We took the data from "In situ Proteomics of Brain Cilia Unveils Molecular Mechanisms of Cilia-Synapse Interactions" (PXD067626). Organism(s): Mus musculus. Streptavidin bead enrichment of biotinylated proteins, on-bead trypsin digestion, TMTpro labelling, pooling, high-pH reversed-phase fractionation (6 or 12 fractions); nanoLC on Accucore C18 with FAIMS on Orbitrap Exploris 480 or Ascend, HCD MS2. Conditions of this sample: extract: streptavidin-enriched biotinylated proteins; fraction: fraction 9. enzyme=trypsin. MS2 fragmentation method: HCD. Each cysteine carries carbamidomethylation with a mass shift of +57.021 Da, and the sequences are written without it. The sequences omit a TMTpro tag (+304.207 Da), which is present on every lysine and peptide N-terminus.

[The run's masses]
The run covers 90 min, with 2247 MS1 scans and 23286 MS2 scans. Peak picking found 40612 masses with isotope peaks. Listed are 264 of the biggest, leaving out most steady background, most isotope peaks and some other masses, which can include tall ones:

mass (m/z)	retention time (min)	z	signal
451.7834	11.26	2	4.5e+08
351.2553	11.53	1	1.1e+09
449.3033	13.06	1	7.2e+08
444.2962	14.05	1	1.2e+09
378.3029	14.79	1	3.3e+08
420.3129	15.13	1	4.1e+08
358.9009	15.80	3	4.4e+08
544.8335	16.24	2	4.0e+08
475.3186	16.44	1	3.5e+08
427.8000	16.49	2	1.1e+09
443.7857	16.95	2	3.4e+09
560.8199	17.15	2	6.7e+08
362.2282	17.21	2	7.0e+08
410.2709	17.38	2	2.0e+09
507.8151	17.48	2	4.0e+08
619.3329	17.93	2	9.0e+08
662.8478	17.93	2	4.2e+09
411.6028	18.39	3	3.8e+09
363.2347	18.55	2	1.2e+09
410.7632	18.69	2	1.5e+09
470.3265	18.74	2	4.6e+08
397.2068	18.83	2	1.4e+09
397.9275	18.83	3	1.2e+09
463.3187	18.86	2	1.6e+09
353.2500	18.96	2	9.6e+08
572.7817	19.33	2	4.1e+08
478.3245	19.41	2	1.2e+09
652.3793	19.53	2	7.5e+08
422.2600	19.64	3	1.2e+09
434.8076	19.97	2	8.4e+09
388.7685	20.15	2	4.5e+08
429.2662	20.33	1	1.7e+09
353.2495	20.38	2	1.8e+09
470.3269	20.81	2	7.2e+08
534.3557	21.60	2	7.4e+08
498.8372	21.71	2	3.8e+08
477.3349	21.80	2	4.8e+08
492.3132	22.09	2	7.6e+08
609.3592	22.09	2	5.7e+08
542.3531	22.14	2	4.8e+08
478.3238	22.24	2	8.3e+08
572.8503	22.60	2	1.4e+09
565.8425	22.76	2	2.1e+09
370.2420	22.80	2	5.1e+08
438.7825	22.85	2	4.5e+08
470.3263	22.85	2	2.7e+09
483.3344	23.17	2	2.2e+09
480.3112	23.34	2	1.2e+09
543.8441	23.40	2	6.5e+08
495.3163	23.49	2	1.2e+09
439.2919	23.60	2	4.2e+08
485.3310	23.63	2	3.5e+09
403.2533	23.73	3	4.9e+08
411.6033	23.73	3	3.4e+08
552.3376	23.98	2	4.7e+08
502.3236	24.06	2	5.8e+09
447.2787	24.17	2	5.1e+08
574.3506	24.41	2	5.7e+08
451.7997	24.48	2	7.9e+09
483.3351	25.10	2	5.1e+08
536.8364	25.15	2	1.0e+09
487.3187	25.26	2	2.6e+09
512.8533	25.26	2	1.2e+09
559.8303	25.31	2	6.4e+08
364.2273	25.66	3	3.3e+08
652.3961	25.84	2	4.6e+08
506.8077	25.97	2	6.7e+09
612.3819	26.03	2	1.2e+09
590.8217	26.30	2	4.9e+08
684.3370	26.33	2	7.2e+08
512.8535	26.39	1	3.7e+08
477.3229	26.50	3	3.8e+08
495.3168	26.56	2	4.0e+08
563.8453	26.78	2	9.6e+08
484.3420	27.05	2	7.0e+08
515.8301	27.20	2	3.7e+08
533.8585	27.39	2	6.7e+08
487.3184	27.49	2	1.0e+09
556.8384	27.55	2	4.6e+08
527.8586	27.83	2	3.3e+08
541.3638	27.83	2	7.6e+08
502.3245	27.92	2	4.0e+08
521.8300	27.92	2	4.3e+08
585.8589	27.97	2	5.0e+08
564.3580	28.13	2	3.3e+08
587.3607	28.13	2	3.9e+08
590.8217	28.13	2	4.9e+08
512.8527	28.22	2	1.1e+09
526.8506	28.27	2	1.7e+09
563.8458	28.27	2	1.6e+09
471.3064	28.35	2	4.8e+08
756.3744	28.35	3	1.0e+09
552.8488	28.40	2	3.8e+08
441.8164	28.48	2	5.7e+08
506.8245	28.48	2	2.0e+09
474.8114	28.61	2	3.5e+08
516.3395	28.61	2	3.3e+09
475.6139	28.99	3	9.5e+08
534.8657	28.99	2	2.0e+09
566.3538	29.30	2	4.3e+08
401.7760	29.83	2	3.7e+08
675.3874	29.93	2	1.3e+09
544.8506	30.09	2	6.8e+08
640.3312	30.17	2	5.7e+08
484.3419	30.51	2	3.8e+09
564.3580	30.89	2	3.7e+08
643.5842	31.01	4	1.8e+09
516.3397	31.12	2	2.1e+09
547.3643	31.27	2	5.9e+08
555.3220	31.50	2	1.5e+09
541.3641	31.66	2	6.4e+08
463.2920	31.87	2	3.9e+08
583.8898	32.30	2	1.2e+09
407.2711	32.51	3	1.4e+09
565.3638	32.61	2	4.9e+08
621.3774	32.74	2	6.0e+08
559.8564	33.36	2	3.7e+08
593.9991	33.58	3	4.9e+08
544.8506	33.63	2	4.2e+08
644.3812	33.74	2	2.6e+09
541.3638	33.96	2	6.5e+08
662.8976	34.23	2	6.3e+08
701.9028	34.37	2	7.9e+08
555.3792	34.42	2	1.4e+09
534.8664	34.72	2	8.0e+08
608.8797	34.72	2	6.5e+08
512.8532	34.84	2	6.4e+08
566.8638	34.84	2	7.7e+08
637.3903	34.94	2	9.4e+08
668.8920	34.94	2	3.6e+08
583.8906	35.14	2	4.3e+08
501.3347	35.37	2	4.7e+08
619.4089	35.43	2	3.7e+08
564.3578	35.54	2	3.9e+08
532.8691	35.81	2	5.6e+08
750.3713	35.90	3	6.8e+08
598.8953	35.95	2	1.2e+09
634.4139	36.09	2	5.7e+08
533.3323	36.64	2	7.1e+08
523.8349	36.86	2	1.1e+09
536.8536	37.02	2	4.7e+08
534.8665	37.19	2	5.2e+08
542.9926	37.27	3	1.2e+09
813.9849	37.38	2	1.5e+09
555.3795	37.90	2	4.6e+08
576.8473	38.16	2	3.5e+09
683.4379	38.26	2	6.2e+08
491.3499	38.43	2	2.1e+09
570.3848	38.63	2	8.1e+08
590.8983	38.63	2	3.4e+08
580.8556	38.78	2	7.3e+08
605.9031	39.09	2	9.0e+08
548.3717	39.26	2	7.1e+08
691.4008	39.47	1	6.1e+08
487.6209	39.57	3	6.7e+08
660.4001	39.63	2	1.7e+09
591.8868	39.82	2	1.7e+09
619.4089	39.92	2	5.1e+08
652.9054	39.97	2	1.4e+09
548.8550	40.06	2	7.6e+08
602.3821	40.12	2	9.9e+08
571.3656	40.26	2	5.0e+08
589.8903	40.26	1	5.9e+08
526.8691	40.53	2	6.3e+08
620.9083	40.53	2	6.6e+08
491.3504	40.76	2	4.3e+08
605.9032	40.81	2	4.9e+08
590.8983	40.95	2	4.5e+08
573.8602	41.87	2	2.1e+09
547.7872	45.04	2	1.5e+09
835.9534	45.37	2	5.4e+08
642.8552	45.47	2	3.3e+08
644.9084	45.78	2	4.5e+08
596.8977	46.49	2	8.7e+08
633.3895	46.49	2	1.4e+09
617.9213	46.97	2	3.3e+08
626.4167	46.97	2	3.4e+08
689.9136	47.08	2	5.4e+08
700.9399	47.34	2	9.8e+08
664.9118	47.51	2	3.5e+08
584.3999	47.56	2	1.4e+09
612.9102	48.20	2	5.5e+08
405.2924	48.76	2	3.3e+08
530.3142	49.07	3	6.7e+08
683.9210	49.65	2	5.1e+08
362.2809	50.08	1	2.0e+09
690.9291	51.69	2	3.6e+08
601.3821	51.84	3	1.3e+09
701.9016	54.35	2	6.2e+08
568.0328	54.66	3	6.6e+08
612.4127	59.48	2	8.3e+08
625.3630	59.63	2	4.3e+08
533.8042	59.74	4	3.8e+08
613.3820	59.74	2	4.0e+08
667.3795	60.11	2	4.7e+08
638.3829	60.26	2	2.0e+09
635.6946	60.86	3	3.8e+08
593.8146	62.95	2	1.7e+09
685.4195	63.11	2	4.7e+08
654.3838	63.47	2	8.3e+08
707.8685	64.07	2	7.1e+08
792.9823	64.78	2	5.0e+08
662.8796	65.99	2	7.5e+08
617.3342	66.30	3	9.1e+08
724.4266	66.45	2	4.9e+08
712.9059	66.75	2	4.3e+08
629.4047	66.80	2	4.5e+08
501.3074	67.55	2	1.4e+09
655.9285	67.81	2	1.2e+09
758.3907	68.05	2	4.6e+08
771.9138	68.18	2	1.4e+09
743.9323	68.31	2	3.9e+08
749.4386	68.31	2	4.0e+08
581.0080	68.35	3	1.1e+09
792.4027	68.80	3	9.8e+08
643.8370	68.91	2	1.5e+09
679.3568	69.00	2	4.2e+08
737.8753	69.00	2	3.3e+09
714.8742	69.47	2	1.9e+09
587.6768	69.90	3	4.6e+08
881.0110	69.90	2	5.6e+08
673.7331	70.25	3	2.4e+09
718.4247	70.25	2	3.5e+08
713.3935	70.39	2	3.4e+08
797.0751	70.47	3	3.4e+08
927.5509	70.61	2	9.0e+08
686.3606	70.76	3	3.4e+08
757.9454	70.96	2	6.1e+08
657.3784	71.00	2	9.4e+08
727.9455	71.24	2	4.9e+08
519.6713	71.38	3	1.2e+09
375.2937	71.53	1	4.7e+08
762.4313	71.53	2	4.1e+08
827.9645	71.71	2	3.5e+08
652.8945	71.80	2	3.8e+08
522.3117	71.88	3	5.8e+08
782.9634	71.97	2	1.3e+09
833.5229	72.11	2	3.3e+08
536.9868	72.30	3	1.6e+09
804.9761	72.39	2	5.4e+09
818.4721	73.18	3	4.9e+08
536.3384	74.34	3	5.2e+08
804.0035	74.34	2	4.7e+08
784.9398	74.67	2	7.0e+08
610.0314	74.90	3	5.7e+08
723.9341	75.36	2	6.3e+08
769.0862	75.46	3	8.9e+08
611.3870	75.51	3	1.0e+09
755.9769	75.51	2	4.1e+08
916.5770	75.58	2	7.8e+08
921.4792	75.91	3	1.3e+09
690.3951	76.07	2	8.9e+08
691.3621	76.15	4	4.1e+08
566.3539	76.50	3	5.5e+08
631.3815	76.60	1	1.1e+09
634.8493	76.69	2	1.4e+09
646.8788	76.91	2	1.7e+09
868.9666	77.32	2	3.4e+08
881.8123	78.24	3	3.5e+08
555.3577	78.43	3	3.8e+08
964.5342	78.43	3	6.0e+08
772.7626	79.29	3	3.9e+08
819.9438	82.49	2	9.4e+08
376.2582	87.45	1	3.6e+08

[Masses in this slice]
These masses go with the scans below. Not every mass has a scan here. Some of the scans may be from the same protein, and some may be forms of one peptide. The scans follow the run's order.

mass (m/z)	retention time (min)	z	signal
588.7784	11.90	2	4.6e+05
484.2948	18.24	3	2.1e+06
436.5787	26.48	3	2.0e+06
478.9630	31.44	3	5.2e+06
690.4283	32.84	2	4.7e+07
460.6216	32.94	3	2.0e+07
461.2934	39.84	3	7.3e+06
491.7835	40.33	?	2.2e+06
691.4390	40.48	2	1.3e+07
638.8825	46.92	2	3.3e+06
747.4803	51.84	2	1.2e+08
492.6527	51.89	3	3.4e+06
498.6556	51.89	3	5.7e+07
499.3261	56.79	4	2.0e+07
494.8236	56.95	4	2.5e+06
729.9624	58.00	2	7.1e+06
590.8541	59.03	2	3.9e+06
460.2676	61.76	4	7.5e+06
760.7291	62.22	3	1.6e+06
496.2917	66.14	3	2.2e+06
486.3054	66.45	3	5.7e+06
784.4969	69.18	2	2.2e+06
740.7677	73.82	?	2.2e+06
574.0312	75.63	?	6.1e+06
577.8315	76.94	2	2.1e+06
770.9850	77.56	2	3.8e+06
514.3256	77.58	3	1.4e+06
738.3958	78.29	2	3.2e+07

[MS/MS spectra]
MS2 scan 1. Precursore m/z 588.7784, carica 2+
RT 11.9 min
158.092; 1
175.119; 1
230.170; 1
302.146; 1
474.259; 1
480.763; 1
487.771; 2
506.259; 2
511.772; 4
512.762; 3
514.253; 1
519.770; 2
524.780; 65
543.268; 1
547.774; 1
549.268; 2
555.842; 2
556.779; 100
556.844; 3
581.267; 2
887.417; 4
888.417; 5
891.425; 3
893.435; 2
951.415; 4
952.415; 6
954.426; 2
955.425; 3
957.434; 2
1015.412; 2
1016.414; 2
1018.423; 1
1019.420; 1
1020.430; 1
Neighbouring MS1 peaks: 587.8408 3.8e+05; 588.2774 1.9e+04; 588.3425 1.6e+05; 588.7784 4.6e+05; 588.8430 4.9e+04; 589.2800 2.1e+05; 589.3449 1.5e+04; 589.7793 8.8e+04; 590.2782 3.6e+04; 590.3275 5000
Leading candidate: M[Oxidation]M[Oxidation]MQSGR (confidence 25%) / M[Oxidation]MM[Oxidation]QSGR (confidence 20%) / MM[Oxidation]M[Oxidation]QSGR (confidence 15%)
These differ only in where the modification sits.
Peak assignments for the first candidate: y1-NH3 (158.092), y1 (175.119), y3-NH3 (302.146), precursor-CH4SO²⁺ (556.779), b2-H2O (581.267)

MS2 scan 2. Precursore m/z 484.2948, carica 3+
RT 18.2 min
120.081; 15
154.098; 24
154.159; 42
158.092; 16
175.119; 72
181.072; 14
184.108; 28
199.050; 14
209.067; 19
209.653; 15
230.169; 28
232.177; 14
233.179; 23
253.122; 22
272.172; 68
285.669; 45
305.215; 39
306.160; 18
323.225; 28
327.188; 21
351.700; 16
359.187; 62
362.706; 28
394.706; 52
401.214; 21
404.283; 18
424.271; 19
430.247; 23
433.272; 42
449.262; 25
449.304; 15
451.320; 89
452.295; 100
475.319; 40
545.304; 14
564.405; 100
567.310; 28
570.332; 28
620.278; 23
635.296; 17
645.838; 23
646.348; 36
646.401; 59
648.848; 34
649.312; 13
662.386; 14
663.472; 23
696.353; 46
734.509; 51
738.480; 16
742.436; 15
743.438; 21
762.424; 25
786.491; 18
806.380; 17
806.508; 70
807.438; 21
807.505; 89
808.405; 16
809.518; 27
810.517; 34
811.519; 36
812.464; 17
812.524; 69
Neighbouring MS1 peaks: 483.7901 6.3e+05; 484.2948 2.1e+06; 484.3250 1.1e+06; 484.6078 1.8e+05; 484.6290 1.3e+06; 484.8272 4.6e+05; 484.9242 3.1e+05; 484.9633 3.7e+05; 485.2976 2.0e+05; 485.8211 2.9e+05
Leading candidate: QHM[Oxidation]AVLK (confidence 99%)
Peak assignments: b2²⁺ (285.669), intact tag (305.215), b3²⁺ (359.187), b4²⁺ (394.706), b1 (433.272), y1 (451.320), y2 (564.405), b2 (570.332), y3 (663.472), y4 (734.509)

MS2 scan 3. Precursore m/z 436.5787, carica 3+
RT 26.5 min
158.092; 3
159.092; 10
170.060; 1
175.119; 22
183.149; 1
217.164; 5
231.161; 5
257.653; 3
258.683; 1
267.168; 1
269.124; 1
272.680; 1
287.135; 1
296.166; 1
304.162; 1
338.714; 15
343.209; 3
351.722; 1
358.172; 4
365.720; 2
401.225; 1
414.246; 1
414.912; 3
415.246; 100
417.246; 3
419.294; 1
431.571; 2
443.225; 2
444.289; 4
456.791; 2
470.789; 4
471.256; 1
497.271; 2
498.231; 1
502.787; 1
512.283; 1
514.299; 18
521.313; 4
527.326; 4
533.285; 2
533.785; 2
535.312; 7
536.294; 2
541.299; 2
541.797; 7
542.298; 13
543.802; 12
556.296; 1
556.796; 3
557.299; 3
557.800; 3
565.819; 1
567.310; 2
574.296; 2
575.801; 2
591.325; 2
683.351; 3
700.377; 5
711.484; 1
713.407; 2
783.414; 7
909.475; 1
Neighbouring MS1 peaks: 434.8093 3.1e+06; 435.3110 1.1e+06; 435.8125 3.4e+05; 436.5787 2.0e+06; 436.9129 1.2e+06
Leading candidate: RM[Oxidation]WPLER (confidence 99%)
Peak assignments: y1-NH3 (158.092), W immonium (159.092), y1 (175.119), b1²⁺ (231.161), y4²⁺ (257.653), y2-NH3 (287.135), b2-NH3²⁺ (296.166), y2 (304.162), precursor-CH4SO³⁺ (415.246), y3 (417.246), y4-NH3 (497.271), b5²⁺ (502.787), y4 (514.299), b6²⁺ (567.310), b2-NH3 (591.325), y5-NH3 (683.351), y5 (700.377), y6-CH4SO (783.414)

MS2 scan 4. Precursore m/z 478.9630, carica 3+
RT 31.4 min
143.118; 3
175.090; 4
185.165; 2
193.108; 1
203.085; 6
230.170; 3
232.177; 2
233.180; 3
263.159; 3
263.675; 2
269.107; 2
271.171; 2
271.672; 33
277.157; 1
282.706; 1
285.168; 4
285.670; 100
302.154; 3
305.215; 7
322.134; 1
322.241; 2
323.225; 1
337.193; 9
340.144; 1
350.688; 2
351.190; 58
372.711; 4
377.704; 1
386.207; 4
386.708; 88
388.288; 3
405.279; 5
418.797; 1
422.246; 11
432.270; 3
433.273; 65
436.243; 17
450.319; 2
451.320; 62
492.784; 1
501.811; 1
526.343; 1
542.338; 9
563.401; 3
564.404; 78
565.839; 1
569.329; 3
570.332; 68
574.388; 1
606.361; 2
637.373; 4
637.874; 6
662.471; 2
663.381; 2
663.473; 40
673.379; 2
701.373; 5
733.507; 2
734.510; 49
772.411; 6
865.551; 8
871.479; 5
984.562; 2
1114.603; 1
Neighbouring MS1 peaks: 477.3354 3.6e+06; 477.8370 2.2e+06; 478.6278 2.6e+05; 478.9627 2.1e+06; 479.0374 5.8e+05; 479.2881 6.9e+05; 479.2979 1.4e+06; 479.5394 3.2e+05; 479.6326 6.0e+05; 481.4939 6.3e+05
Compared with scan 2, this peptide measures about 16.00 Da lighter. The peaks in common include scan 2's b1, b2, b2²⁺, y1, y2, y3 and y4. Shifted by that mass, divided by the ion's charge: that scan's b3²⁺ to 351.190, b4²⁺ to 386.708.
Leading candidate: QHMAVLK (confidence 99%)
Peak assignments: int MA-CO (175.090), int MA (203.085), int HM (269.107), b2-NH3²⁺ (277.157), y2²⁺ (282.706), b2²⁺ (285.670), int MAV (302.154), intact tag (305.215), int HMA (340.144), b3²⁺ (351.190), b4-H2O²⁺ (377.704), b4²⁺ (386.708), a1 (405.279), b1 (433.273), b5²⁺ (436.243), y1 (451.320), b6²⁺ (492.784), y6²⁺ (501.811), a2 (542.338), y2 (564.404), b2 (570.332), y3 (663.473), a3 (673.379), b3 (701.373), y4 (734.510), b4 (772.411), y5 (865.551), b5 (871.479), b6 (984.562)

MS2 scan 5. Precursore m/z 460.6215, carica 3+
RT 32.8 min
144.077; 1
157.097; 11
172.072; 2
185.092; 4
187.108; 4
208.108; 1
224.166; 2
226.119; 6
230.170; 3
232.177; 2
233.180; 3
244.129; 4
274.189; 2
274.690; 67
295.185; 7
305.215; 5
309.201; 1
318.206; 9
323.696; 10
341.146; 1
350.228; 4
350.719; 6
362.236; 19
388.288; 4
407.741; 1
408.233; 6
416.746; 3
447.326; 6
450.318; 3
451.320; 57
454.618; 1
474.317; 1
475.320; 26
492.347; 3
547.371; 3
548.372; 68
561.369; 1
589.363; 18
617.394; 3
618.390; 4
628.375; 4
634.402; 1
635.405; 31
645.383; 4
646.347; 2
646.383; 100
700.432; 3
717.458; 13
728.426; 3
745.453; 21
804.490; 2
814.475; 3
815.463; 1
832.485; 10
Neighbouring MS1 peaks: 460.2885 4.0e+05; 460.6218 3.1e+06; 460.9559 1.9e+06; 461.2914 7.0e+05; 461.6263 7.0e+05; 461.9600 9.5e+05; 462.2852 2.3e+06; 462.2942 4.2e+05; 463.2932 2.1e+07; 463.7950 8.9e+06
Leading candidate: GINGVSPK (confidence 99%)
Peak assignments: int NG-CO (144.077), int GV (157.097), int NG (172.072), int SP (185.092), int VS (187.108), int GVS-H2O (226.119), int GVS (244.129), y2²⁺ (274.690), intact tag (305.215), y3-H2O²⁺ (309.201), y3²⁺ (318.206), b1 (362.236), a2 (447.326), y1 (451.320), precursor-H2O³⁺ (454.618), b2 (475.320), y2 (548.372), a3 (561.369), b3 (589.363), y3-H2O (617.394), a4 (618.390), b4-H2O (628.375), y3 (635.405), b4 (646.383), a5 (717.458), b5-NH3 (728.426), b5 (745.453), a6 (804.490), b6-H2O (814.475), b6-NH3 (815.463), b6 (832.485)

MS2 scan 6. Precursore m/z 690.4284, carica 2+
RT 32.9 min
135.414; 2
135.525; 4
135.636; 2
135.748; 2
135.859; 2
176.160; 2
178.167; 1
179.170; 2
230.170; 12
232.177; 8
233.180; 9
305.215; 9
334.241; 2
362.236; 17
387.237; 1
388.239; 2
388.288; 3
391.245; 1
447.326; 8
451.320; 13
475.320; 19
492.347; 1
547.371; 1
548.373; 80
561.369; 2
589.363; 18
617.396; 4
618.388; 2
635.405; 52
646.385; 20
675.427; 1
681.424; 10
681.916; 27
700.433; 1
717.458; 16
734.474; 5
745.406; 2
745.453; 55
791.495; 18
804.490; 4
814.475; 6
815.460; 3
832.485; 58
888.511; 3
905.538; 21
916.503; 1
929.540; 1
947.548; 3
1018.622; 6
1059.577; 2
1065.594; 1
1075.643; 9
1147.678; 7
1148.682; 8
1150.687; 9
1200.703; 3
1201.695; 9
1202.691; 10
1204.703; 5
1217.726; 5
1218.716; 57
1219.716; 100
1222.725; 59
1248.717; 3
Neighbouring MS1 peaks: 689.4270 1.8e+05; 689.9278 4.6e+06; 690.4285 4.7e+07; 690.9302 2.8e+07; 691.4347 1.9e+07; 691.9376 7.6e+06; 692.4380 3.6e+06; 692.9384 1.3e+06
Same neutral mass as scan 5, at another charge and at about the same time. The peaks in common include that scan's b2, b3, b4, b5, b6, y1, y2 and y3.
Leading candidate: GINGVSPK (confidence 99%)
Peak assignments: intact tag (305.215), a1 (334.241), b1 (362.236), a2 (447.326), y1 (451.320), b2 (475.320), y2 (548.373), a3 (561.369), b3 (589.363), y3-H2O (617.396), a4 (618.388), y3 (635.405), b4 (646.385), precursor-H2O²⁺ (681.424), precursor-NH3²⁺ (681.916), a5 (717.458), y4 (734.474), b5 (745.453), y5 (791.495), a6 (804.490), b6-H2O (814.475), b6-NH3 (815.460), b6 (832.485), y6-NH3 (888.511), y6 (905.538), b7 (929.540), y7 (1018.622)

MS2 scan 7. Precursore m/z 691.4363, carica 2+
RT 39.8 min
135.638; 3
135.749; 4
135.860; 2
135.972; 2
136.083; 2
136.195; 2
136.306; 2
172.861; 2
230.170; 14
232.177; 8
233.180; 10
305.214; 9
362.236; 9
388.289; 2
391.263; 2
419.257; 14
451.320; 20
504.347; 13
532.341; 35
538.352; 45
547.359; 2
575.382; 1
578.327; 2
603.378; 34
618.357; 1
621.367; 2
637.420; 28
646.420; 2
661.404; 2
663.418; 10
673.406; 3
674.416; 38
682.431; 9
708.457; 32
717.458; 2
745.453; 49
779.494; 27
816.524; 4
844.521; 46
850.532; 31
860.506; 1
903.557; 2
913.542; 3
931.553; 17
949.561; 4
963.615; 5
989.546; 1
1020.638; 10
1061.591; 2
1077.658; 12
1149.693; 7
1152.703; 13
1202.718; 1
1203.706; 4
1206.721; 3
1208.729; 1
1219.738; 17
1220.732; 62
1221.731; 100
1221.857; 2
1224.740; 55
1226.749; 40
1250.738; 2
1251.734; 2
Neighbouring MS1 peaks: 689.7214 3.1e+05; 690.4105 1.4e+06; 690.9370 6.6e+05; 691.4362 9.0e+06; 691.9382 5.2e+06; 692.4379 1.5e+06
Leading candidate: GGIAAAVSK (confidence 99%)
Peak assignments: intact tag (305.214), b1 (362.236), a2 (391.263), b2 (419.257), y1 (451.320), a3 (504.347), b3 (532.341), y2 (538.352), a4 (575.382), b4 (603.378), y3 (637.420), a5 (646.420), b5 (674.416), precursor-H2O²⁺ (682.431), y4 (708.457), a6 (717.458), b6 (745.453), y5 (779.494), a7 (816.524), b7 (844.521), y6 (850.532), a8 (903.557), b8-H2O (913.542), b8 (931.553), y7 (963.615), y8 (1020.638)

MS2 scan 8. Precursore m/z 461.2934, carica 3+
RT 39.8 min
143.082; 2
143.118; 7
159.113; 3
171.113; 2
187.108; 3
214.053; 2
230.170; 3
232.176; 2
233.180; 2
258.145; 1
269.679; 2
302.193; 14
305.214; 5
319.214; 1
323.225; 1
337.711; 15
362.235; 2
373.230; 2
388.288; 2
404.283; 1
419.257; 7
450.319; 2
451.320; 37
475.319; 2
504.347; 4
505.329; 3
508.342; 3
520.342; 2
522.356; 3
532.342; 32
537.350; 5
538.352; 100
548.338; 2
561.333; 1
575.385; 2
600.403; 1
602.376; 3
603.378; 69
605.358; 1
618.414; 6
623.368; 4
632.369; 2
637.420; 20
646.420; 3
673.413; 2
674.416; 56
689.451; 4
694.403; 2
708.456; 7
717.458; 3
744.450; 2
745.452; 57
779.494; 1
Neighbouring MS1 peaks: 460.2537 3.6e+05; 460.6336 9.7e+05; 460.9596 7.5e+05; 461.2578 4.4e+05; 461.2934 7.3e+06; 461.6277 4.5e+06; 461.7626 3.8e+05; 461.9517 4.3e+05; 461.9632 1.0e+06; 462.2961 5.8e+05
The same neutral mass as scan 7, in a different charge state and at about the same time. Shared peaks include scan 7's b4, b5, b6, y1, y2, y3, y4 and y5.
Leading candidate: GGIAAAVSK (confidence 99%)
Peak assignments: int AA (143.082), int GI-CO (143.118), int VS-CO (159.113), int GI (171.113), int VS (187.108), int AVS (258.145), y2²⁺ (269.679), intact tag (305.214), y3²⁺ (319.214), b1 (362.235), b2 (419.257), y1 (451.320), a3 (504.347), y2-H2O (520.342), b3 (532.342), y2 (538.352), a4 (575.385), b4 (603.378), y3 (637.420), a5 (646.420), b5 (674.416), y4 (708.456), a6 (717.458), b6 (745.452), y5 (779.494)

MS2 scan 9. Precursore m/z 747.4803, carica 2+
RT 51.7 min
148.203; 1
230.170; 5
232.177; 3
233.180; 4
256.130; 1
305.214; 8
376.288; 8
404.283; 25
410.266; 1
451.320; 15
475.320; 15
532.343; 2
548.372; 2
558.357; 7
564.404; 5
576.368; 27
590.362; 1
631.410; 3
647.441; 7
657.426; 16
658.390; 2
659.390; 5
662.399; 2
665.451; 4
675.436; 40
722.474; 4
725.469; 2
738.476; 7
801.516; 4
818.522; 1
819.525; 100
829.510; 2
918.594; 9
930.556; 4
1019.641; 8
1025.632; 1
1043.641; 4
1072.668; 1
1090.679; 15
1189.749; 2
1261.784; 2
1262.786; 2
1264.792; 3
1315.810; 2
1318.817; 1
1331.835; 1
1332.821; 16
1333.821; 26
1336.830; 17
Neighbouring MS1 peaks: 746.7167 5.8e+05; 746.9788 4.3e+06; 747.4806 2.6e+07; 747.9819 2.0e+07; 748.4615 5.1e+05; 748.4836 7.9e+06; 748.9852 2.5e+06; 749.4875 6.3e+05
Leading candidate: VATVPGTLK (confidence 99%)
Peak assignments: int PGT (256.130), intact tag (305.214), a1 (376.288), b1 (404.283), y5²⁺ (410.266), y1 (451.320), b2 (475.320), a3 (548.372), b3-H2O (558.357), y2 (564.404), b3 (576.368), y3-H2O (647.441), b4-H2O (657.426), y3 (665.451), b4 (675.436), y4 (722.474), precursor-H2O²⁺ (738.476), y5-H2O (801.516), y5 (819.525), b6 (829.510), y6 (918.594), b7 (930.556), y7 (1019.641), b8-H2O (1025.632), b8 (1043.641), y8-H2O (1072.668), y8 (1090.679)

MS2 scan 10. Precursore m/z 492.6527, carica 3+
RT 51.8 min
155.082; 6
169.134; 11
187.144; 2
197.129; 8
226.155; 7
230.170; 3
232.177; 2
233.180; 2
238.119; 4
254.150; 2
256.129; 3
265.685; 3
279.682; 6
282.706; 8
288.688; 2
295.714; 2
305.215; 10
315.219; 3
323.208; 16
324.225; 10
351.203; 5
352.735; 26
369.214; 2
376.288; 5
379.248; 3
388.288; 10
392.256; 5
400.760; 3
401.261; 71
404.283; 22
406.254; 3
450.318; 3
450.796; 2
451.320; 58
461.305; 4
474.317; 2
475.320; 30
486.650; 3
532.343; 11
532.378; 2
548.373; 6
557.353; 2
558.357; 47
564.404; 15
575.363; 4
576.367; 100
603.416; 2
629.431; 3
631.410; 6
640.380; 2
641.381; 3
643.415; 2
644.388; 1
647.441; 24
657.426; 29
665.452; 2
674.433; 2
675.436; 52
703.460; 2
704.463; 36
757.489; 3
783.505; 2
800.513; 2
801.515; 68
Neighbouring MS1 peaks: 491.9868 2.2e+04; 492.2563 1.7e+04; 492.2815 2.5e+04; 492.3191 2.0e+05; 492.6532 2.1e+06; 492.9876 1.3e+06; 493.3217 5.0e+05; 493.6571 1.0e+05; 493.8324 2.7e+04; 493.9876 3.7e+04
Compared with scan 9, the neutral mass is about 18.01 Da lighter. Recurring here: scan 9's b1, b2, b3, b4, y1 and y2. Moved by the same mass, divided by the ion's charge: scan 9's y3 to 647.441, y4 to 704.463, y5 to 801.515, y5²⁺ to 401.261.
Leading candidate: VATVPGT[Dehydrated]LK (confidence 90%)
Peak assignments: int PG (155.082), int VP-CO (169.134), int VP (197.129), int PGT[Dehydrated] (238.119), int VPG (254.150), y2²⁺ (282.706), intact tag (305.215), y3-H2O²⁺ (315.219), y3²⁺ (324.225), int PGT[Dehydrated]L (351.203), y4²⁺ (352.735), int ATVP (369.214), a1 (376.288), y5-H2O²⁺ (392.256), y5²⁺ (401.261), b1 (404.283), y6²⁺ (450.796), y1 (451.320), b2 (475.320), precursor-H2O³⁺ (486.650), a3 (548.373), b3-H2O (558.357), y2 (564.404), b3 (576.367), y3-H2O (629.431), y3 (647.441), b4-H2O (657.426), b4 (675.436), y4 (704.463), y5-H2O (783.505), y5 (801.515)

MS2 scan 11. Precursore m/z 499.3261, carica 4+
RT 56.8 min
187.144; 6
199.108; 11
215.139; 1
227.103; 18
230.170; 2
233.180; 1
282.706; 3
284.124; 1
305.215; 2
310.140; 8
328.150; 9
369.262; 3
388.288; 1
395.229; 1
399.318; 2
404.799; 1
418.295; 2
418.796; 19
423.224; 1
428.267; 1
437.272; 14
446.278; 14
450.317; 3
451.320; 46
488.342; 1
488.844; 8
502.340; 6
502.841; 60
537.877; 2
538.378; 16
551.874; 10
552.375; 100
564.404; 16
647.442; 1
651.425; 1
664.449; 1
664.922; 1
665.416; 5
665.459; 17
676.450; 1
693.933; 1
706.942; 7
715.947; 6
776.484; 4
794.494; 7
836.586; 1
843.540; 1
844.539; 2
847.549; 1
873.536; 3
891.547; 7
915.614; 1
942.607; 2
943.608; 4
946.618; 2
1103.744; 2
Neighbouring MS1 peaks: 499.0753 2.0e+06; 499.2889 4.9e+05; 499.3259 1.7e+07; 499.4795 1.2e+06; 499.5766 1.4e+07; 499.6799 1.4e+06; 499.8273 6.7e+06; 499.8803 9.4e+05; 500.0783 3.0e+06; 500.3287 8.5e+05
Leading candidate: KVPAVPETLK (confidence 99%)
Peak assignments: int TL-CO (187.144), int PE-CO (199.108), int TL (215.139), int PE (227.103), y2²⁺ (282.706), intact tag (305.215), int PET-H2O (310.140), int PET (328.150), b1²⁺ (369.262), b2²⁺ (418.796), y5-H2O²⁺ (437.272), y5²⁺ (446.278), y1 (451.320), b4²⁺ (502.841), b5²⁺ (552.375), y2 (564.404), y3-H2O (647.442), b8-H2O²⁺ (706.942), b8²⁺ (715.947), y4-H2O (776.484), y4 (794.494), b2 (836.586), y5-H2O (873.536), y5 (891.547), b5 (1103.744)

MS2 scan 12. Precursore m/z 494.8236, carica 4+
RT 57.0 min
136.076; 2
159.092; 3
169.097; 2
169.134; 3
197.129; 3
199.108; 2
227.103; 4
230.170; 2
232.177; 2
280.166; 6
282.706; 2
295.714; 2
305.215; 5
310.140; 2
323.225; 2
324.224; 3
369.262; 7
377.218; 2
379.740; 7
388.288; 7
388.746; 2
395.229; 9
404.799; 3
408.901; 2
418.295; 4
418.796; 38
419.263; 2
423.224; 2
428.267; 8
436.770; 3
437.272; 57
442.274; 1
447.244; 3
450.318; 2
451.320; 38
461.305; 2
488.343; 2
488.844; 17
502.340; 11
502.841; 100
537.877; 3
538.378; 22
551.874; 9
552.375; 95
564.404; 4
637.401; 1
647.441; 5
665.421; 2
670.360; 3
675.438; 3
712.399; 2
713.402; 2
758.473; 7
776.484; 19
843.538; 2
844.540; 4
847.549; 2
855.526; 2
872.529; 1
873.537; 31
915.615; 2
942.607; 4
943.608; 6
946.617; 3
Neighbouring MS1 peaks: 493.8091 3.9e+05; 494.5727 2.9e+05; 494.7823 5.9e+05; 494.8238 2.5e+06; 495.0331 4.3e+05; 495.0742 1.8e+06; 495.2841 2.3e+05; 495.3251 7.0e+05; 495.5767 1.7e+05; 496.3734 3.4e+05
Against scan 11, the neutral mass is about 18.01 Da lighter. The peaks in common include scan 11's b1²⁺, b2²⁺, b4²⁺, b5²⁺, y1, y2 and y2²⁺. Shifted by that mass, divided by the ion's charge: that scan's y4 to 776.484, y5 to 873.537, y5²⁺ to 437.272.
Leading candidate: KVPAVPET[Dehydrated]LK (confidence 90%)
Peak assignments: int PA (169.097), int VP-CO (169.134), int VP (197.129), int PE-CO (199.108), int PE (227.103), y2²⁺ (282.706), intact tag (305.215), int PET[Dehydrated] (310.140), y3²⁺ (324.224), b1²⁺ (369.262), y4-H2O²⁺ (379.740), y4²⁺ (388.746), b2²⁺ (418.796), int PET[Dehydrated]L (423.224), y5-H2O²⁺ (428.267), y5²⁺ (437.272), y1 (451.320), b4²⁺ (502.841), b5²⁺ (552.375), y2 (564.404), y3 (647.441), b7²⁺ (665.421), y4-H2O (758.473), y4 (776.484), y5-H2O (855.526), y5 (873.537)

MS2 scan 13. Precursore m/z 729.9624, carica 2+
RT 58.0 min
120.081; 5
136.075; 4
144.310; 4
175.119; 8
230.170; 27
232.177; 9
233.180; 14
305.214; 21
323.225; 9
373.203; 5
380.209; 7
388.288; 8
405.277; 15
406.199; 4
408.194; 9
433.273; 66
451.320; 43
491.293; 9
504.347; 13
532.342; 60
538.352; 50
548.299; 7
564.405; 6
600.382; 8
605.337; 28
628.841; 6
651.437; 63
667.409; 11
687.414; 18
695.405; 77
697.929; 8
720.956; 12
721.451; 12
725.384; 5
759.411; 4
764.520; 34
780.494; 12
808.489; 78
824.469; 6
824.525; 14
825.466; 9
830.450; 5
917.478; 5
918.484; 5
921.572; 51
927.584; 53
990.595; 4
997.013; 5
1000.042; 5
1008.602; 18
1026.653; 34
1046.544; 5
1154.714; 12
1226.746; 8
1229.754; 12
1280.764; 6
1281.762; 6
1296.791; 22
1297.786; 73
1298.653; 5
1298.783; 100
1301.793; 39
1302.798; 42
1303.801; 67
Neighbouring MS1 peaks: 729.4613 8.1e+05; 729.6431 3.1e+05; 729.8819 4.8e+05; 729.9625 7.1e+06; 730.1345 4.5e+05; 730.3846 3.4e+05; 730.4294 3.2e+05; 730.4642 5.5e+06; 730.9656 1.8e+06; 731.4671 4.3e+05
Leading candidate: QVYILSK (confidence 99%)
Peak assignments: Y immonium (136.075), intact tag (305.214), a1 (405.277), b1 (433.273), y1 (451.320), a2 (504.347), b2 (532.342), y2 (538.352), y3 (651.437), a3 (667.409), b3 (695.405), precursor-H2O²⁺ (720.956), precursor-NH3²⁺ (721.451), y4 (764.520), a4 (780.494), b4 (808.489), b5 (921.572), y5 (927.584), b6-H2O (990.595), b6 (1008.602), y6 (1026.653)

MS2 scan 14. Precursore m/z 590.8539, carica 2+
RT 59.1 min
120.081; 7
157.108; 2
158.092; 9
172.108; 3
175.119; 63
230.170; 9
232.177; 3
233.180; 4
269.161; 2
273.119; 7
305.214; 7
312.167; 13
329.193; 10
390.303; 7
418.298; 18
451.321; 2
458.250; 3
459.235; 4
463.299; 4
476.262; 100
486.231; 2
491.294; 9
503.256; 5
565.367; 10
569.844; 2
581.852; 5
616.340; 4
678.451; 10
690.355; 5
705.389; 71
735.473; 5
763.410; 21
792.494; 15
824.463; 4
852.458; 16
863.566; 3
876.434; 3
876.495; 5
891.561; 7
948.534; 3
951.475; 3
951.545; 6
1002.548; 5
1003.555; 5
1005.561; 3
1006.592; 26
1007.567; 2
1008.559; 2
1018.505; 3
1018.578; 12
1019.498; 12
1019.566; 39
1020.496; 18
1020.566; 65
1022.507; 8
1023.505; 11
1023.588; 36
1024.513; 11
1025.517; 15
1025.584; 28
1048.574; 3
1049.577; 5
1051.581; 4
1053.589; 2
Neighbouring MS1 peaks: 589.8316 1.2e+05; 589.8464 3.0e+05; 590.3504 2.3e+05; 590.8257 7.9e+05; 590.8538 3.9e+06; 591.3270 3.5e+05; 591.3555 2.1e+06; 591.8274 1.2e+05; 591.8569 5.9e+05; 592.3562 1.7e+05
Leading candidate: IFLGGVDR (confidence 99%)
Peak assignments: F immonium (120.081), y1-H2O (157.108), y1-NH3 (158.092), y1 (175.119), y2-NH3 (273.119), intact tag (305.214), a1 (390.303), b1 (418.298), y5-NH3 (486.231), y5 (503.256), b2 (565.367), precursor-H2O²⁺ (581.852), y6 (616.340), b3 (678.451), b4 (735.473), y7 (763.410), b5 (792.494), a6 (863.566), b6 (891.561), b7 (1006.592)

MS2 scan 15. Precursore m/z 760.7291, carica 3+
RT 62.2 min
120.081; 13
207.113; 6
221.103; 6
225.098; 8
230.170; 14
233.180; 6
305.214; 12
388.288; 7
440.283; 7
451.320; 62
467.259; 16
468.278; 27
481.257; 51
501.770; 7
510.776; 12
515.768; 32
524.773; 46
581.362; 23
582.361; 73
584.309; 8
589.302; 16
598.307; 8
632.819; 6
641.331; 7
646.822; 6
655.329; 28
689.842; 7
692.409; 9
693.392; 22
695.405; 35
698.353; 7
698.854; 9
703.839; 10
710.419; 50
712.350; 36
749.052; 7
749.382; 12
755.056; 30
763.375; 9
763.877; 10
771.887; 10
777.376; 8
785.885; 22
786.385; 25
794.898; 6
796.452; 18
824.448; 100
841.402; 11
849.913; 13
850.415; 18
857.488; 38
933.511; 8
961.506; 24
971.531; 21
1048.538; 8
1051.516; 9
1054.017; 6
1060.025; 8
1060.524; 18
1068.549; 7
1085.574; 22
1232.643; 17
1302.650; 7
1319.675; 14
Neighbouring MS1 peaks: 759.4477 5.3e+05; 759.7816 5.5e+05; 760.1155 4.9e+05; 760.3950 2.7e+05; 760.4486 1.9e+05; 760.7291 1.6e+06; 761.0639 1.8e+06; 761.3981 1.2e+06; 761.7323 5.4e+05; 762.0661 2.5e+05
Leading candidate: YINEHSFNNFQMK (confidence 99%)
Peak assignments: F immonium (120.081), int HS (225.098), intact tag (305.214), a1 (440.283), y1 (451.320), b1 (468.278), b5²⁺ (481.257), b6-H2O²⁺ (515.768), b6²⁺ (524.773), b2 (581.362), y2 (582.361), b7-H2O²⁺ (589.302), b7²⁺ (598.307), b8-NH3²⁺ (646.822), b8²⁺ (655.329), y3-H2O (692.409), y3-NH3 (693.392), b3 (695.405), b9-NH3²⁺ (703.839), y3 (710.419), b9²⁺ (712.350), precursor-NH3³⁺ (755.056), b10-NH3²⁺ (777.376), b10²⁺ (785.885), b10²⁺ 13C (786.385), a4 (796.452), b4 (824.448), b11-NH3²⁺ (841.402), b11²⁺ (849.913), y11²⁺ (850.415), y4 (857.488), a5 (933.511), b5 (961.506), y5 (971.531), b6 (1048.538), y6-NH3 (1068.549), y6 (1085.574), y7 (1232.643), y8-NH3 (1302.650), y8 (1319.675)

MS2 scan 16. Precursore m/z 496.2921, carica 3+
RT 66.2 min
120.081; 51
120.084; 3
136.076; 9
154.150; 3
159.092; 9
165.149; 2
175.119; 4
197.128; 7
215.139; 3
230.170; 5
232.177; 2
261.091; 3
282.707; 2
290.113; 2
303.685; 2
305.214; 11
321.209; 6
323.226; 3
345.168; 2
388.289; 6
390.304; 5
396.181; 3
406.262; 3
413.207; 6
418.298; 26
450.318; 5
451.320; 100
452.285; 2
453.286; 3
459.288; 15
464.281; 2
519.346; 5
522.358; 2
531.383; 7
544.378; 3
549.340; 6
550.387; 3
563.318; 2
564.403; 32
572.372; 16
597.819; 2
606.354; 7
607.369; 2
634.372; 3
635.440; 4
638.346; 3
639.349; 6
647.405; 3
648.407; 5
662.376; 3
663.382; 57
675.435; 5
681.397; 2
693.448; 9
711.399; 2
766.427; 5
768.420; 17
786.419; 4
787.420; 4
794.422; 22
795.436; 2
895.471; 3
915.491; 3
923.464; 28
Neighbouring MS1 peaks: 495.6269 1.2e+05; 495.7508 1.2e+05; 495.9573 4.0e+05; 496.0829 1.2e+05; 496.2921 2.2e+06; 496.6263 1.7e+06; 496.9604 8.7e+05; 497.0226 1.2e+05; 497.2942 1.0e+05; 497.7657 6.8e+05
Leading candidate: LMGGMEIK (confidence 99%)
Peak assignments: int ME (261.091), y2²⁺ (282.707), intact tag (305.214), a1 (390.304), b1 (418.298), y1 (451.320), b2 (549.340), y2 (564.403), b4 (663.382), y3-H2O (675.435), y3 (693.448), a5 (766.427), b5 (794.422), a6 (895.471), b6 (923.464)

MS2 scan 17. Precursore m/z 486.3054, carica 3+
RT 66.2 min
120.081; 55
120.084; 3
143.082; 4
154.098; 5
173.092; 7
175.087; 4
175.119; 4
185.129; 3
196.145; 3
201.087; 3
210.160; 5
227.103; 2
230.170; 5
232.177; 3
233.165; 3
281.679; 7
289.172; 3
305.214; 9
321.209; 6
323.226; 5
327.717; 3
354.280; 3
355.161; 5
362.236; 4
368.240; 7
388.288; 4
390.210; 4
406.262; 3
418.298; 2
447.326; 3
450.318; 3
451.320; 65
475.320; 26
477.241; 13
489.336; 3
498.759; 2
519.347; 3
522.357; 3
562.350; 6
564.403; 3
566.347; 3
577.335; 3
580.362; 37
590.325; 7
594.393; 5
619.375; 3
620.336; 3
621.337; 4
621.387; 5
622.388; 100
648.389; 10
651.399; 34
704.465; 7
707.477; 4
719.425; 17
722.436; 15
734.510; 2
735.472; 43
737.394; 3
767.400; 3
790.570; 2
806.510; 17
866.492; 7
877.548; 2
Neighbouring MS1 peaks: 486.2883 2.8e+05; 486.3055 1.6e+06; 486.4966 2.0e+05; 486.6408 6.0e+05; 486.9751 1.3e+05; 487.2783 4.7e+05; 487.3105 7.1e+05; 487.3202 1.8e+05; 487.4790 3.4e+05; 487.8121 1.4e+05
Leading candidate: GIFLAAEK (confidence 99%)
Peak assignments: F immonium (120.081), int AA (143.082), int AE-CO (173.092), int LA (185.129), int AE (201.087), y2-H2O²⁺ (281.679), intact tag (305.214), b1 (362.236), a2 (447.326), y1 (451.320), b2 (475.320), y2-H2O (562.350), y2 (580.362), a3 (594.393), b3 (622.388), y3 (651.399), a4 (707.477), y4 (722.436), b4 (735.472), b5 (806.510), b6 (877.548)

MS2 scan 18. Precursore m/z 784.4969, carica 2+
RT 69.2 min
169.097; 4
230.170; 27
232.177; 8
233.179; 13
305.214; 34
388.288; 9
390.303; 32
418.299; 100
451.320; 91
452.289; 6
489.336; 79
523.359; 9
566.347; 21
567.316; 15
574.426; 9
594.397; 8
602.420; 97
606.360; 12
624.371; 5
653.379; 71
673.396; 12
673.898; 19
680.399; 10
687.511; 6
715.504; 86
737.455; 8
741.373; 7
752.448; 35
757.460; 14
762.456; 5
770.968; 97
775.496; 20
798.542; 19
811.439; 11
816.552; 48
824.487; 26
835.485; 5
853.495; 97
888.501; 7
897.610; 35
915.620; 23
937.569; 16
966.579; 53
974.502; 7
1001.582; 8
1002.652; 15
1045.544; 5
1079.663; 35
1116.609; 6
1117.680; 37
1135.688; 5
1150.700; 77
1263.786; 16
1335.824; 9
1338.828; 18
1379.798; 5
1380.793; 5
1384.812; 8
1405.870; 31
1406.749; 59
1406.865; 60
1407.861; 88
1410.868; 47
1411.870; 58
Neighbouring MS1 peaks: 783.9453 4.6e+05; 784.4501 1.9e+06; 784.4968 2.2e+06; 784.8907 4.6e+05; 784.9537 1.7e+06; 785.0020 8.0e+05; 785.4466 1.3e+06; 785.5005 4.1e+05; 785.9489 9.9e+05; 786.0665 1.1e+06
Leading candidate: IALITVSDK (confidence 99%)
Peak assignments: intact tag (305.214), a1 (390.303), b1 (418.299), y1 (451.320), b2 (489.336), y2 (566.347), a3 (574.426), b3 (602.420), y3 (653.379), a4 (687.511), b4 (715.504), y4 (752.448), precursor-H2O²⁺ (775.496), b5-H2O (798.542), b5 (816.552), y5-H2O (835.485), y5 (853.495), b6-H2O (897.610), b6 (915.620), y6 (966.579), b7 (1002.652), y7 (1079.663), b8 (1117.680), y8 (1150.700)

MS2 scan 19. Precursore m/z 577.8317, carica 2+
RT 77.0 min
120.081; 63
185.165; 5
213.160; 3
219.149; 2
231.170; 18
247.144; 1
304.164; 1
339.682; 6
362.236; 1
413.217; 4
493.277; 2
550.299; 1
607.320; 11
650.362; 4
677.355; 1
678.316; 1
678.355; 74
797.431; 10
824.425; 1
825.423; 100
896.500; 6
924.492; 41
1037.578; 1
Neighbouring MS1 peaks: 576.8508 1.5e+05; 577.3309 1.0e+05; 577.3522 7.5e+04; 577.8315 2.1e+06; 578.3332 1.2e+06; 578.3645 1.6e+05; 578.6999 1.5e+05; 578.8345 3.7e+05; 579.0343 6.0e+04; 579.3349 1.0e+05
Leading candidate: GMGGAFVLV (confidence 99%)
Peak assignments: F immonium (120.081), y2-H2O (213.160), int FV-CO (219.149), y2 (231.170), int FV (247.144), b1 (362.236), b2 (493.277), b3 (550.299), b4 (607.320), a5 (650.362), b5 (678.355), a6 (797.431), b6 (825.423), a7 (896.500), b7 (924.492), b8 (1037.578)

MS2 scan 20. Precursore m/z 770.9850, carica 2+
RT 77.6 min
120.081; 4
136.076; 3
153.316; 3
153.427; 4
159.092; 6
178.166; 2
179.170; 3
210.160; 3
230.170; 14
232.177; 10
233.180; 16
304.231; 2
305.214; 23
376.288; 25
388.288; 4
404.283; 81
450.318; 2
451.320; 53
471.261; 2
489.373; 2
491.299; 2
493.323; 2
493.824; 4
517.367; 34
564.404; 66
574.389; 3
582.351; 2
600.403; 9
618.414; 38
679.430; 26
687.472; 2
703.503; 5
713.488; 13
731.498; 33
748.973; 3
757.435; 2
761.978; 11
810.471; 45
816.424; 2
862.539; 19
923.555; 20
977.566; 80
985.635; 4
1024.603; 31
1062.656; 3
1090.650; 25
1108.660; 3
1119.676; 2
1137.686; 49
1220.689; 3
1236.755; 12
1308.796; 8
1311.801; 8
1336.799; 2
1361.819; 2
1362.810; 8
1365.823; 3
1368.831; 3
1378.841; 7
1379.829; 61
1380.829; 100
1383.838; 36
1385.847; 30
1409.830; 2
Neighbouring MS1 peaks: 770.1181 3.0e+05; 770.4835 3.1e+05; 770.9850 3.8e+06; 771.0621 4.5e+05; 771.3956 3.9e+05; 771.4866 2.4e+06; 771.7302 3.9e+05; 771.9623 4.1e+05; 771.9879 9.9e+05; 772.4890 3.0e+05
Leading candidate: VLTIMDIK (confidence 99%)
Peak assignments: intact tag (305.214), a1 (376.288), b1 (404.283), y1 (451.320), a2 (489.373), b2 (517.367), y2 (564.404), b3-H2O (600.403), b3 (618.414), y3 (679.430), a4 (703.503), b4-H2O (713.488), b4 (731.498), precursor-H2O²⁺ (761.978), y4 (810.471), b5 (862.539), y5 (923.555), b6 (977.566), y6 (1024.603), a7 (1062.656), b7 (1090.650), y7-H2O (1119.676), y7 (1137.686)

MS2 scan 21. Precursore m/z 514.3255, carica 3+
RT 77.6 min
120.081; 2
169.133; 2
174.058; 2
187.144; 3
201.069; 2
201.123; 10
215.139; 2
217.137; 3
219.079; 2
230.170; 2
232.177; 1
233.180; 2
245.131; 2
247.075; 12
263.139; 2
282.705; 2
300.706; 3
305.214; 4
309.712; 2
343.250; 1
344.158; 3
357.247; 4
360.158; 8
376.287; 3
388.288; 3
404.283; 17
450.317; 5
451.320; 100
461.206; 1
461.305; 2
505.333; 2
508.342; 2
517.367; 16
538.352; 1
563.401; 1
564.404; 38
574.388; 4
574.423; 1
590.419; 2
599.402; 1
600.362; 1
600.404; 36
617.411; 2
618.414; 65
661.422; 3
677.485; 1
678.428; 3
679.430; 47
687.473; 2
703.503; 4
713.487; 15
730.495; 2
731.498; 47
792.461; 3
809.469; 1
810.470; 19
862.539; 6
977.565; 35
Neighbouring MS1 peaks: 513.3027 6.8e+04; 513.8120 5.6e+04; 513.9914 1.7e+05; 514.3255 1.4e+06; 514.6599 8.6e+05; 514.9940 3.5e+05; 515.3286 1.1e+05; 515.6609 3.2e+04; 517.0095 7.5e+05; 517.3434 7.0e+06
The same neutral mass as scan 20, in a different charge state and at about the same time. Shared peaks include that scan's b3, b4, b5, b6, y1, y2, y3 and y4.
Leading candidate: VLTIMDIK (confidence 99%)
Peak assignments: int LT-CO (187.144), int LT (215.139), int IM-CO (217.137), int MD-CO (219.079), int IM (245.131), int MD (247.075), y2²⁺ (282.705), intact tag (305.214), int IMD (360.158), a1 (376.287), b1 (404.283), y1 (451.320), int TIMD (461.206), b2 (517.367), y2 (564.404), a3 (590.419), b3-H2O (600.404), b3 (618.414), y3-H2O (661.422), y3 (679.430), a4 (703.503), b4-H2O (713.487), b4 (731.498), y4-H2O (792.461), y4 (810.470), b5 (862.539), b6 (977.565)

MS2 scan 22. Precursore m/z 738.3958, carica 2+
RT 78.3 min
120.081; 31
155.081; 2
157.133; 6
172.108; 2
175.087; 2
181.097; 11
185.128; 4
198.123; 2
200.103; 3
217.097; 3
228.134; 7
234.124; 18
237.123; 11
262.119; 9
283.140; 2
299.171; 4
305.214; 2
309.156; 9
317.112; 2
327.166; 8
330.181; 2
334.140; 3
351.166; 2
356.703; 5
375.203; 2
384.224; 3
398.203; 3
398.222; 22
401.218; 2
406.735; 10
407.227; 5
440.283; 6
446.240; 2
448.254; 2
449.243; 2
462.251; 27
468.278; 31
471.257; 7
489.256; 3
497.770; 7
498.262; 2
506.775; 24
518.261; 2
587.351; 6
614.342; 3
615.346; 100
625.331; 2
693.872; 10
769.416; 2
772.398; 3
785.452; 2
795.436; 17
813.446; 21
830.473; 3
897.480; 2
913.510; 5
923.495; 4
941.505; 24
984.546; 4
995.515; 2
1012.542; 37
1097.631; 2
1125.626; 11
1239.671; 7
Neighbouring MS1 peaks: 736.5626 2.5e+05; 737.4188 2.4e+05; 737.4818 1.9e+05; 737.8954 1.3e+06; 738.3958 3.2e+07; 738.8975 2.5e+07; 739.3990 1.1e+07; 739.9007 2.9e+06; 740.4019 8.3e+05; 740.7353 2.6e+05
Leading candidate: YFPTQALNFA (confidence 99%)
Peak assignments: F immonium (120.081), int AL-CO (157.133), int QA-CO (172.108), int AL (185.128), int QA (200.103), int LN (228.134), int NF-CO (234.124), y2 (237.123), int NF (262.119), int ALN (299.171), intact tag (305.214), int PTQ-H2O (309.156), int PTQ (327.166), y3-NH3 (334.140), y3 (351.166), int LNF (375.203), int PTQA (398.203), a1 (440.283), y4-H2O (446.240), b1 (468.278), y5-NH3 (518.261), a2 (587.351), b2 (615.346), int PTQALN (625.331), a4 (785.452), b4-H2O (795.436), b4 (813.446), a5 (913.510), b5-H2O (923.495), b5 (941.505), a6 (984.546), b6-NH3 (995.515), b6 (1012.542), a7 (1097.631), b7 (1125.626), b8 (1239.671)

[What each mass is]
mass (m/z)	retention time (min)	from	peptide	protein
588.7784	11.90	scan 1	M[Oxidation]M[Oxidation]MQSGR (only a guess)	Slc25a4 (or a close relative), if the peptide is right
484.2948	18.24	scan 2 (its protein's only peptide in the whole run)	QHM[Oxidation]AVLK	Chn1 (rests on one peptide)
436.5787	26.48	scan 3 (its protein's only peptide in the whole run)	RM[Oxidation]WPLER	Ndufb6 (rests on one peptide)
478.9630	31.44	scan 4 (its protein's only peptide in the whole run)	QHMAVLK	Chn1 (rests on one peptide)
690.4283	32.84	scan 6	GINGVSPK	Rpl7
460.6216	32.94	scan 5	GINGVSPK	Rpl7
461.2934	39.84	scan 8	GGIAAAVSK	Slc25a4
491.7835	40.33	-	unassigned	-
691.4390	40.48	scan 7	GGIAAAVSK	Slc25a4
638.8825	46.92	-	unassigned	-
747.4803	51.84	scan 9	VATVPGTLK	Rpl7
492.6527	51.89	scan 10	VATVPGT[Dehydrated]LK	Rpl7
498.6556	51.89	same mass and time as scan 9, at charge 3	VATVPGTLK	Rpl7
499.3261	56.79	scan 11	KVPAVPETLK	Rpl7
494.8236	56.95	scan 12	KVPAVPET[Dehydrated]LK	Rpl7
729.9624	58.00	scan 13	QVYILSK	Tufm
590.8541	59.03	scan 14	IFLGGVDR	Slc25a4
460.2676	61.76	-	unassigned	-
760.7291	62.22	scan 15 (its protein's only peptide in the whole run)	YINEHSFNNFQMK	Adcy5 (rests on one peptide)
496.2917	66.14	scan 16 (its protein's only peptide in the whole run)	LMGGMEIK	Oscp1 (rests on one peptide)
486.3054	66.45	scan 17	GIFLAAEK	Ap1g1
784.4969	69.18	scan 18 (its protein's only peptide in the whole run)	IALITVSDK	Pcdh9 (rests on one peptide)
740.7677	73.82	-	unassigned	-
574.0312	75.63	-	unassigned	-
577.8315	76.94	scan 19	GMGGAFVLV	Slc25a4 (or a close relative)
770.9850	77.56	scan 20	VLTIMDIK	Ap1g1
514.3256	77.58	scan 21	VLTIMDIK	Ap1g1
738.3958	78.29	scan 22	YFPTQALNFA	Slc25a4 (or a close relative)

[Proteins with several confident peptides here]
- Scans 5, 6, 9, 10, 11 and 12: 3 peptides of Large ribosomal subunit protein uL30 (Rpl7, P14148). These scans cover residues 11-19, 32-41 and 119-126 of its 270 residues.
- Scans 7, 8, 14, 19 and 22: 4 peptides of ADP/ATP translocase 1 (Slc25a4, P48962). These scans cover residues 15-23, 81-90, 98-105 and 281-289 of its 298 residues. 2 of the peptides could also come from a close relative. Scan 1 may belong here too.
- Scans 17, 20 and 21: 2 peptides of AP-1 complex subunit gamma-1 (Ap1g1, P22892). These scans cover residues 293-300 and 403-410 of its 822 residues.